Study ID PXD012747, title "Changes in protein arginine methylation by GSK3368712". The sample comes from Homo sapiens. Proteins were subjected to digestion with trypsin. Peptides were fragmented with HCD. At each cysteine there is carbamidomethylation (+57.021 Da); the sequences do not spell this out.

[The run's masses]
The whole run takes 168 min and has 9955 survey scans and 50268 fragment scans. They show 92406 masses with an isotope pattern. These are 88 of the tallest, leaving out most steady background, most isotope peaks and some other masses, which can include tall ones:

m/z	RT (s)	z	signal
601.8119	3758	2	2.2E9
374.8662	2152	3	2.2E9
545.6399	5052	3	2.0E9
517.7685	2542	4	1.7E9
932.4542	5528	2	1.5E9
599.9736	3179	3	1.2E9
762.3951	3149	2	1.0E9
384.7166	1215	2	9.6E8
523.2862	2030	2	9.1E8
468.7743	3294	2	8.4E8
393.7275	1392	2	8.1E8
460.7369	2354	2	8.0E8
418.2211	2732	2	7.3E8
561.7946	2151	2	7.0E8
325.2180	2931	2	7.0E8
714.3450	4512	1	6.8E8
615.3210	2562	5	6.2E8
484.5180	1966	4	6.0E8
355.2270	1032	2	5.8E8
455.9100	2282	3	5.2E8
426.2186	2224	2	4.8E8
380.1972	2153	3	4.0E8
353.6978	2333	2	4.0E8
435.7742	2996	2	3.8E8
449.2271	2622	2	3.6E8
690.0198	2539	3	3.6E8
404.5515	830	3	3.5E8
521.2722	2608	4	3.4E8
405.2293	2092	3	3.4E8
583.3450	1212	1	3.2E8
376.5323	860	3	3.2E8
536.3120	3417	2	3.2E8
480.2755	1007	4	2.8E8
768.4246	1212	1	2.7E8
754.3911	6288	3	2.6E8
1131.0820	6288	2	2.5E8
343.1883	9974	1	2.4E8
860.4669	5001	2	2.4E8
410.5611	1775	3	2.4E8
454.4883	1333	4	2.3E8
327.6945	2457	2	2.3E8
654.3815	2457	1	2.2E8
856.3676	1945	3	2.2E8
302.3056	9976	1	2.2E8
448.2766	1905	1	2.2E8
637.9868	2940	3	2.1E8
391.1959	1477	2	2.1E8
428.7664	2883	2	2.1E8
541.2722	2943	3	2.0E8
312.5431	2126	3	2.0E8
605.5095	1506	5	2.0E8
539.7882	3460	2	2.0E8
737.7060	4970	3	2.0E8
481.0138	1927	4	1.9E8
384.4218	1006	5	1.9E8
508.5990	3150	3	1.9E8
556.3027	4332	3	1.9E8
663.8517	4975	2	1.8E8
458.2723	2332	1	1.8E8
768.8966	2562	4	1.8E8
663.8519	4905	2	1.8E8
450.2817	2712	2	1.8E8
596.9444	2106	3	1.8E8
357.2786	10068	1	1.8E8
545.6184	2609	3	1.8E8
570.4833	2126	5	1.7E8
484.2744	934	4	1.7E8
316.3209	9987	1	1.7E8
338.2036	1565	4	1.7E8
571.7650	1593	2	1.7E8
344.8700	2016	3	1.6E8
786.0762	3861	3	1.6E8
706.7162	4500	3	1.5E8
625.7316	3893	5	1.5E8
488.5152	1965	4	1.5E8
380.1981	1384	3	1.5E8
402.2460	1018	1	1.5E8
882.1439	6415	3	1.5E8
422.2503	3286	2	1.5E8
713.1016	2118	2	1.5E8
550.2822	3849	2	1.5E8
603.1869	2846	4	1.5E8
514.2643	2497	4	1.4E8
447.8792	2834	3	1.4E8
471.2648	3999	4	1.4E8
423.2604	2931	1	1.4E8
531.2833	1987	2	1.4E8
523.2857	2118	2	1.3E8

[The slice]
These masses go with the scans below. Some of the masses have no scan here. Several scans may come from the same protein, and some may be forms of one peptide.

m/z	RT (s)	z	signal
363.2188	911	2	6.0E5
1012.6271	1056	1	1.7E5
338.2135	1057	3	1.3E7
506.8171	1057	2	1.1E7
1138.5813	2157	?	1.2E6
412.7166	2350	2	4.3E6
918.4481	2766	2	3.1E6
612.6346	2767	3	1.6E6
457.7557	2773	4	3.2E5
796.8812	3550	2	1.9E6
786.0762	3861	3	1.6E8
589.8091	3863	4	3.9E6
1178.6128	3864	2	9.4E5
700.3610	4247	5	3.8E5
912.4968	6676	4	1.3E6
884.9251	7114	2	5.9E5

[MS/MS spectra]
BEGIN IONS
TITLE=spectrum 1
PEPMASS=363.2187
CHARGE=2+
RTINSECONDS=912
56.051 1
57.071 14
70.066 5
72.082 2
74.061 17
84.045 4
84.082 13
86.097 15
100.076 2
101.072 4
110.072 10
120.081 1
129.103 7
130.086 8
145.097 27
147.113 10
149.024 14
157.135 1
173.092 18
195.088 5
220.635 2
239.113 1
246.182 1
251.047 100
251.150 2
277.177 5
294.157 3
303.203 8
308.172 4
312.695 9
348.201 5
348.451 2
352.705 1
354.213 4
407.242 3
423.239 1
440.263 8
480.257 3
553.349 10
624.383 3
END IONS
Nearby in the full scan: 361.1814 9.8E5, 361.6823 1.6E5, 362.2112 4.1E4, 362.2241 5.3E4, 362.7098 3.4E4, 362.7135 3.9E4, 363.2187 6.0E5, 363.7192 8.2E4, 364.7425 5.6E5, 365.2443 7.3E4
Ions assigned: 72.082 -> imm(V), 74.061 -> a1, 84.082 -> imm(K-NH3), 86.097 -> imm(L/I), 110.072 -> imm(H), 129.103 -> y1-H2O, 130.086 -> y1-NH3, 145.097 -> a2, 147.113 -> y1, 173.092 -> b2, 195.088 -> int HG, 220.635 -> y4++, 246.182 -> y2, 251.150 -> int LH, 277.177 -> y5++, 294.157 -> int HGV, 303.203 -> y3, 308.172 -> int LHG, 312.695 -> y6++, 354.213 -> parent-H2O++, 407.242 -> int LHGV, 423.239 -> b4, 440.263 -> y4, 480.257 -> b5, 553.349 -> y5, 624.383 -> y6
Proposed sequence: TALHGVK
Reliability: confident
Protein: Apoptotic chromatin condensation inducer in the nucleus (ACIN1, Q9UKV3)

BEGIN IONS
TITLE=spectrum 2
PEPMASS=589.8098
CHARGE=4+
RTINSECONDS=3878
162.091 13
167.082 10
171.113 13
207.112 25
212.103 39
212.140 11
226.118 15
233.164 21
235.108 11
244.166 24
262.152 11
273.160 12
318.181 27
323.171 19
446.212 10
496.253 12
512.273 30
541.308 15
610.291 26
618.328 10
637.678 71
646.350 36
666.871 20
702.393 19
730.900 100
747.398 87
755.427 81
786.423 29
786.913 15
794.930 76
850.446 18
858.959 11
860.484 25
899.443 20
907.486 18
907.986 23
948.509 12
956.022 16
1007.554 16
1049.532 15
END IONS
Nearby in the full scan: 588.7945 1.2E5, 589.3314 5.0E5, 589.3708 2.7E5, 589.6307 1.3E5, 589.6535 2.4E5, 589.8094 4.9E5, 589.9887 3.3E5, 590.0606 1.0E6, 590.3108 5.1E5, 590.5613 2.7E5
Ions assigned: 171.113 -> int AV, 207.112 -> a2, 212.103 -> int PN, 226.118 -> int PQ, 235.108 -> b2, 262.152 -> y2, 323.171 -> int PPQ, 446.212 -> b4, 496.253 -> y4, 610.291 -> y5, 637.678 -> y17+++, 666.871 -> y11++, 702.393 -> y12++, 730.900 -> y13++, 786.423 -> y14-NH3++, 794.930 -> y14++, 850.446 -> y15-NH3++, 858.959 -> y15++, 907.486 -> y16++, 907.986 -> y16++ iso1, 956.022 -> y17++, 1049.532 -> y9
Proposed sequence: FSPNPPQQGAVR(me2)PQTLNFSSR
Reliability: probable
Protein: Chromodomain-helicase-DNA-binding protein 7 (CHD7, Q9P2D1)

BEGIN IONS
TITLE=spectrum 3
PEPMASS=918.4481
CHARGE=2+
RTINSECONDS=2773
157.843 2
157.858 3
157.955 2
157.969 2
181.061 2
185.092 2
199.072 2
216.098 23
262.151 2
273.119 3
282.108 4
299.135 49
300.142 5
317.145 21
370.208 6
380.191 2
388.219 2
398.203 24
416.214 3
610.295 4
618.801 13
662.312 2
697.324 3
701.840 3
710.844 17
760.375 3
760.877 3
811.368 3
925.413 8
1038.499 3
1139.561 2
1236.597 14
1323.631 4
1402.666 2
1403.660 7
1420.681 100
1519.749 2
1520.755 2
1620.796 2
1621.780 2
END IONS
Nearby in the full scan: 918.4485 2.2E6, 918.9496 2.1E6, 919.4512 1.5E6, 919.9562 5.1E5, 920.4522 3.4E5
Ions assigned: 185.092 -> int PS, 199.072 -> b2-NH3, 216.098 -> b2, 262.151 -> y2, 273.119 -> int SGQ, 299.135 -> b3-H2O, 317.145 -> b3, 388.219 -> a4, 398.203 -> b4-H2O, 416.214 -> b4, 610.295 -> y5, 618.801 -> y11++, 662.312 -> y12++, 697.324 -> y6, 701.840 -> y13-H2O++, 710.844 -> y13++, 760.375 -> y14++, 760.877 -> y14++ iso1, 811.368 -> y7, 925.413 -> y8, 1038.499 -> y9, 1139.561 -> b11, 1236.597 -> y11, 1323.631 -> y12, 1402.666 -> y13-H2O, 1403.660 -> y13-NH3, 1420.681 -> y13, 1519.749 -> y14, 1520.755 -> y14 iso1, 1620.796 -> y15
Proposed sequence: SQTVPSPTINNSGQYSR
Reliability: confident
Protein: Chromodomain-helicase-DNA-binding protein 7 (CHD7, Q9P2D1)

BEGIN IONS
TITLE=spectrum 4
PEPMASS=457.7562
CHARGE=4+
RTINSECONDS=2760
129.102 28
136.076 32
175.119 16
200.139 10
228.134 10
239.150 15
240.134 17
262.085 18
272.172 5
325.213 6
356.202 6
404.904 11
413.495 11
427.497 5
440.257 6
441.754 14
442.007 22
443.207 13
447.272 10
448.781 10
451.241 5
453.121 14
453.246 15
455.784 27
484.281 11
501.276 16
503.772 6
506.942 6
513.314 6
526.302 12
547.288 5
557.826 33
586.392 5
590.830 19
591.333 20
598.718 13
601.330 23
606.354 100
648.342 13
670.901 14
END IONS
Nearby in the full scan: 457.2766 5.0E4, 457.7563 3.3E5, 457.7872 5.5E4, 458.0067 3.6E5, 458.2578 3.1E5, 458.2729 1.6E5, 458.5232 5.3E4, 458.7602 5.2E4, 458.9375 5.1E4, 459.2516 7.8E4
Ions assigned: 175.119 -> y1, 262.085 -> b3, 272.172 -> y2, 441.754 -> parent-CH4SO++++, 442.007 -> parent-CH4SO++++ iso1, 447.272 -> y13+++, 455.784 -> y9++, 513.314 -> y5, 557.826 -> y11++, 606.354 -> y12++
Proposed sequence: GGM(ox)VQKPGFGVGR(me2)GLAPR
Reliability: unlikely
Protein: Ras GTPase-activating protein-binding protein 1 (G3BP1, Q13283), if the peptide is right

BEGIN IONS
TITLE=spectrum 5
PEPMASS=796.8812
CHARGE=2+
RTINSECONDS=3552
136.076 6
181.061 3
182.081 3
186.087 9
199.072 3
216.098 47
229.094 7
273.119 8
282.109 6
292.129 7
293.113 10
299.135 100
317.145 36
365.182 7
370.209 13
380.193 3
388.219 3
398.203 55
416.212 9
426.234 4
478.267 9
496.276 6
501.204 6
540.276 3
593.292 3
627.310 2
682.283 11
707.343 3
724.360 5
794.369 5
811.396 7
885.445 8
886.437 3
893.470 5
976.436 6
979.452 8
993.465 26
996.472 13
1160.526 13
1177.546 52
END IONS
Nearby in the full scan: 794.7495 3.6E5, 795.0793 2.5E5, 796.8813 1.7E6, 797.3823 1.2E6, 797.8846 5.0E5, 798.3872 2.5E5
Compared with scan 3, the neutral mass is about 243.13 Da lighter. Recurring here: that scan's b2, b3 and b4. Shifted by that mass: that scan's y8 to 682.283 (y6 here), y11 to 993.465 (y9 here), y13 to 1177.546 (y11 here).
Ions assigned: 136.076 -> imm(Y), 182.081 -> y1, 186.087 -> int GQ, 199.072 -> b2-NH3, 216.098 -> b2, 229.094 -> int NN, 273.119 -> int SGQ, 292.129 -> y2-H2O, 293.113 -> y2-NH3, 299.135 -> b3-H2O, 317.145 -> b3, 388.219 -> a4, 398.203 -> b4-H2O, 416.212 -> b4, 426.234 -> int QTVP, 496.276 -> int PSPTI, 540.276 -> int PTINN, 627.310 -> int PTINNS, 682.283 -> y6, 893.470 -> b9-H2O, 976.436 -> y9-NH3, 993.465 -> y9, 1160.526 -> y11-NH3, 1177.546 -> y11
Proposed sequence: SQTVPSPTINNSGQY
Reliability: probable
Protein: Chromodomain-helicase-DNA-binding protein 7 (CHD7, Q9P2D1)

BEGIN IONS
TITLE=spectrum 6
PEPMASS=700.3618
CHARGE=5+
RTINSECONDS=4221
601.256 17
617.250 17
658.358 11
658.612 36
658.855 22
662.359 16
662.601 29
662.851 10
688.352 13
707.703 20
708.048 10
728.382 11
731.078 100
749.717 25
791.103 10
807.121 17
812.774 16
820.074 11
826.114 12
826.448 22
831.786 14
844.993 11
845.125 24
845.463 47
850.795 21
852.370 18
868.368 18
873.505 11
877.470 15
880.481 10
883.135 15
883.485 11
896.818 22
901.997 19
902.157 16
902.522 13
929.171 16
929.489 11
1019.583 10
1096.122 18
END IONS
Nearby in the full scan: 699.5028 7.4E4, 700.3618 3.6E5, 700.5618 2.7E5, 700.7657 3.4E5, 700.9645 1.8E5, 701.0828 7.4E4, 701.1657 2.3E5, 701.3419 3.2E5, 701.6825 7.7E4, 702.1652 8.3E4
Ions assigned: -
Proposed sequence: unknown

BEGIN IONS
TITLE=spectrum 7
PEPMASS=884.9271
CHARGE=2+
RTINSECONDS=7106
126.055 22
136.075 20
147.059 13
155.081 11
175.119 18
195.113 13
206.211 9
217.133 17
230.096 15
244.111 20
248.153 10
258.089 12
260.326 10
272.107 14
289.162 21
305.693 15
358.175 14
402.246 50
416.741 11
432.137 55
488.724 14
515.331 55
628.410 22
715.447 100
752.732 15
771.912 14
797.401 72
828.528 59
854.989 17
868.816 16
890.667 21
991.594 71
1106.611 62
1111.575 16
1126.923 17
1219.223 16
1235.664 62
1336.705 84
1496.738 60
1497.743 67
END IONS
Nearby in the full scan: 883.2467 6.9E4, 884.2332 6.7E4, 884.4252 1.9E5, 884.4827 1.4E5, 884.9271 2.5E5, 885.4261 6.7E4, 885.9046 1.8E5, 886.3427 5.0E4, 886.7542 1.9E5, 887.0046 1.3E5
Ions assigned: 136.075 -> imm(Y), 175.119 -> y1, 230.096 -> int PC-CO, 258.089 -> int PC, 289.162 -> y2, 402.246 -> y3, 515.331 -> y4, 628.410 -> y5, 715.447 -> y6, 797.401 -> y13++, 828.528 -> y7, 991.594 -> y8, 1106.611 -> y9, 1235.664 -> y10, 1336.705 -> y11, 1496.738 -> y12, 1497.743 -> y12 iso1
Proposed sequence: (me2)-M(ox)PCTEDYLSLILNR
Reliability: probable
Protein: Albumin (ALB, P02769, Bos taurus), a common contaminant

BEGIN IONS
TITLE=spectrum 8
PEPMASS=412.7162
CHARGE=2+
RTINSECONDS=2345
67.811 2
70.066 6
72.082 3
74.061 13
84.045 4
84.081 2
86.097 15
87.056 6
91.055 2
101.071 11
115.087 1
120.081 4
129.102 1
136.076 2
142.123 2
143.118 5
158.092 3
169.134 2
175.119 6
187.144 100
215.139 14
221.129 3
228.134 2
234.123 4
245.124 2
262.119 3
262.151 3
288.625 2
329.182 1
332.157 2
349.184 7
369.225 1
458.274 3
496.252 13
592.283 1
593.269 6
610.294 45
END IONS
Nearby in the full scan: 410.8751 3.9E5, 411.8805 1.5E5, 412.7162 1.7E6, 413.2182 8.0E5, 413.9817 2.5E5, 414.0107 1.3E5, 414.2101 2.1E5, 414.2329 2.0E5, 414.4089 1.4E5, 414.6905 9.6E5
Ions assigned: 74.061 -> a1, 86.097 -> imm(L/I), 87.056 -> imm(N), 120.081 -> imm(F), 158.092 -> y1-NH3, 175.119 -> y1, 187.144 -> a2, 215.139 -> b2, 228.134 -> int LN, 329.182 -> b3, 496.252 -> y4, 592.283 -> y5-H2O, 593.269 -> y5-NH3, 610.294 -> y5
Proposed sequence: TLNSSFR
Reliability: likely
Protein: FH2 domain-containing protein 1 (FHDC1, Q9C0D6), if the peptide is right

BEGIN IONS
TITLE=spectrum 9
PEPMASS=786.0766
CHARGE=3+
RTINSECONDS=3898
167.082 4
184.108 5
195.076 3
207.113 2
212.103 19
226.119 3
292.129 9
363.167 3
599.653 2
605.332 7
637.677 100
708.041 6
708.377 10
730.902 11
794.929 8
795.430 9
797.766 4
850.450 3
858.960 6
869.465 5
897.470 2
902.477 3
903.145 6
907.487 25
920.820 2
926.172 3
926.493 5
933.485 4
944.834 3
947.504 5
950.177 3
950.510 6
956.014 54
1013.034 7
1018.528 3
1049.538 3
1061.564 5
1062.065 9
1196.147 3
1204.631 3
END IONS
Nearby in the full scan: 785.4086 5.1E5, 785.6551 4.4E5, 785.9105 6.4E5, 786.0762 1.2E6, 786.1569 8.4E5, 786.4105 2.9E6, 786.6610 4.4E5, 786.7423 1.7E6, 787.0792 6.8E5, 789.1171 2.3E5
Ions assigned: 207.113 -> a2, 708.041 -> y19+++, 708.377 -> y19+++ iso1, 730.902 -> y13++, 794.929 -> y14++, 795.430 -> y14++ iso1, 850.450 -> y15-NH3++, 858.960 -> y15++, 907.487 -> y16++, 947.504 -> y17-NH3++, 956.014 -> y17++, 1013.034 -> y18++, 1049.538 -> y9, 1061.564 -> y19++, 1062.065 -> y19++ iso1
Proposed sequence: FSPNPPQQGAVR(me2)PQTLNFSSR
Reliability: unlikely
Protein: Chromodomain-helicase-DNA-binding protein 7 (CHD7, Q9P2D1), if the peptide is right

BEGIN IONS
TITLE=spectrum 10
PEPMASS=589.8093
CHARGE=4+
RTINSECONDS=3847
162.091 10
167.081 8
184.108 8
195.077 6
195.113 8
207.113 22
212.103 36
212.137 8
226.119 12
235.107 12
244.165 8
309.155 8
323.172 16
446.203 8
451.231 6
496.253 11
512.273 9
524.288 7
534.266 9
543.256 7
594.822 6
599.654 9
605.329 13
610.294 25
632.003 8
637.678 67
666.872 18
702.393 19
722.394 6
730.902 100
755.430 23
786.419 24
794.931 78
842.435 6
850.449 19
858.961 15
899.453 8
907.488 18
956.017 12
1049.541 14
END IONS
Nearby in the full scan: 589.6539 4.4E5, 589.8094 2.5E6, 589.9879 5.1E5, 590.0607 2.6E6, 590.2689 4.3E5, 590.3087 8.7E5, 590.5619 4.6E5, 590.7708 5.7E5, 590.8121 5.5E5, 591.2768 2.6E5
The same precursor as scan 2. The peaks in common include scan 2's y11++, y12++, y13++, y14++, y15++, y16++, y17++ and y17+++.
Ions assigned: 184.108 -> int PN-CO, 195.113 -> int PP, 207.113 -> a2, 212.103 -> int PN, 226.119 -> int PQ, 235.107 -> b2, 309.155 -> int PNP, 323.172 -> int PPQ, 446.203 -> b4, 451.231 -> int PPQQ, 496.253 -> y4, 534.266 -> int PNPPQ, 543.256 -> b5, 605.329 -> y16+++, 610.294 -> y5, 637.678 -> y17+++, 666.872 -> y11++, 702.393 -> y12++, 722.394 -> y13-NH3++, 730.902 -> y13++, 786.419 -> y14-NH3++, 794.931 -> y14++, 850.449 -> y15-NH3++, 858.961 -> y15++, 907.488 -> y16++, 956.017 -> y17++, 1049.541 -> y9
Proposed sequence: FSPNPPQQGAVR(me2)PQTLNFSSR
Reliability: probable
Protein: Chromodomain-helicase-DNA-binding protein 7 (CHD7, Q9P2D1)

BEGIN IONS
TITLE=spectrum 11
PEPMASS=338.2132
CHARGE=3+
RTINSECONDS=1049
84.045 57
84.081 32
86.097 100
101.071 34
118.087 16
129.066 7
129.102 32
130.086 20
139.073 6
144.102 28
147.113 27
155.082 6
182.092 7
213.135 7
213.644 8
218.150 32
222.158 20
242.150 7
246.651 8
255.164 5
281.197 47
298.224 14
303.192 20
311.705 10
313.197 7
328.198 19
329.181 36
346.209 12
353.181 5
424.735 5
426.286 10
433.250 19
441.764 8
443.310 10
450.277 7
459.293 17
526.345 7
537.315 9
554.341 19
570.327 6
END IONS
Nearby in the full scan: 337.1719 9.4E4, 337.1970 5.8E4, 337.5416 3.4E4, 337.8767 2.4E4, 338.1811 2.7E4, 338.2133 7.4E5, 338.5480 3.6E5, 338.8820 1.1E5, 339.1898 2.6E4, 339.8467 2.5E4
Ions assigned: 84.045 -> imm(Q-NH3), 84.081 -> imm(K-NH3), 86.097 -> imm(L/I), 101.071 -> imm(Q), 129.102 -> y1-H2O, 130.086 -> y1-NH3, 147.113 -> y1, 213.644 -> b3++, 218.150 -> y2, 242.150 -> int QL, 281.197 -> b2-NH3, 298.224 -> b2, 313.197 -> int R(me2)Q, 328.198 -> y3-H2O, 329.181 -> y3-NH3, 346.209 -> y3, 426.286 -> b3, 441.764 -> y7-NH3++, 450.277 -> y7++, 459.293 -> y4, 526.345 -> a4, 537.315 -> b4-NH3, 554.341 -> b4, 570.327 -> y5-NH3
Proposed sequence: LR(me2)QQLQAK
Reliability: probable
Protein: Lysine-specific demethylase 5D (KDM5D, Q9BY66) (or a close relative)

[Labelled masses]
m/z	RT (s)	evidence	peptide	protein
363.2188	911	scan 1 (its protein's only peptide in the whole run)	TALHGVK	ACIN1 (rests on one peptide)
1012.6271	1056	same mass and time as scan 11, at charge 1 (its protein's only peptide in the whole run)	LR(me2)QQLQAK	KDM5D (or a close relative) (rests on one peptide)
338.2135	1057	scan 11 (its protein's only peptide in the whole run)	LR(me2)QQLQAK	KDM5D (or a close relative) (rests on one peptide)
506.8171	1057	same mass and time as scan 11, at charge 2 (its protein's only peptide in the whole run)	LR(me2)QQLQAK	KDM5D (or a close relative) (rests on one peptide)
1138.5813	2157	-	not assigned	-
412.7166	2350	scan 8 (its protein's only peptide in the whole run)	TLNSSFR (uncertain)	FHDC1, if the peptide is right (rests on one peptide)
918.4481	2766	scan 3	SQTVPSPTINNSGQYSR	CHD7
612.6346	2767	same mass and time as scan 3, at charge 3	SQTVPSPTINNSGQYSR	CHD7
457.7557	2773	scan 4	GGM(ox)VQKPGFGVGR(me2)GLAPR (only a guess)	G3BP1, if the peptide is right
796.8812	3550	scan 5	SQTVPSPTINNSGQY	CHD7
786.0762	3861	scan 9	FSPNPPQQGAVR(me2)PQTLNFSSR (only a guess)	CHD7, if the peptide is right
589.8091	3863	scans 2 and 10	FSPNPPQQGAVR(me2)PQTLNFSSR	CHD7
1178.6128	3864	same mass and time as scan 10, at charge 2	FSPNPPQQGAVR(me2)PQTLNFSSR	CHD7
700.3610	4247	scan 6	not assigned	-
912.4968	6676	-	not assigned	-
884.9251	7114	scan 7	(me2)-M(ox)PCTEDYLSLILNR	ALB of Bos taurus, a contaminant

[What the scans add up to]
- Scans 2, 3, 5 and 10: 3 peptides of Chromodomain-helicase-DNA-binding protein 7 (CHD7, Q9P2D1). These scans cover residues 275-312 of its 2997 residues. Scan 9 may belong here too.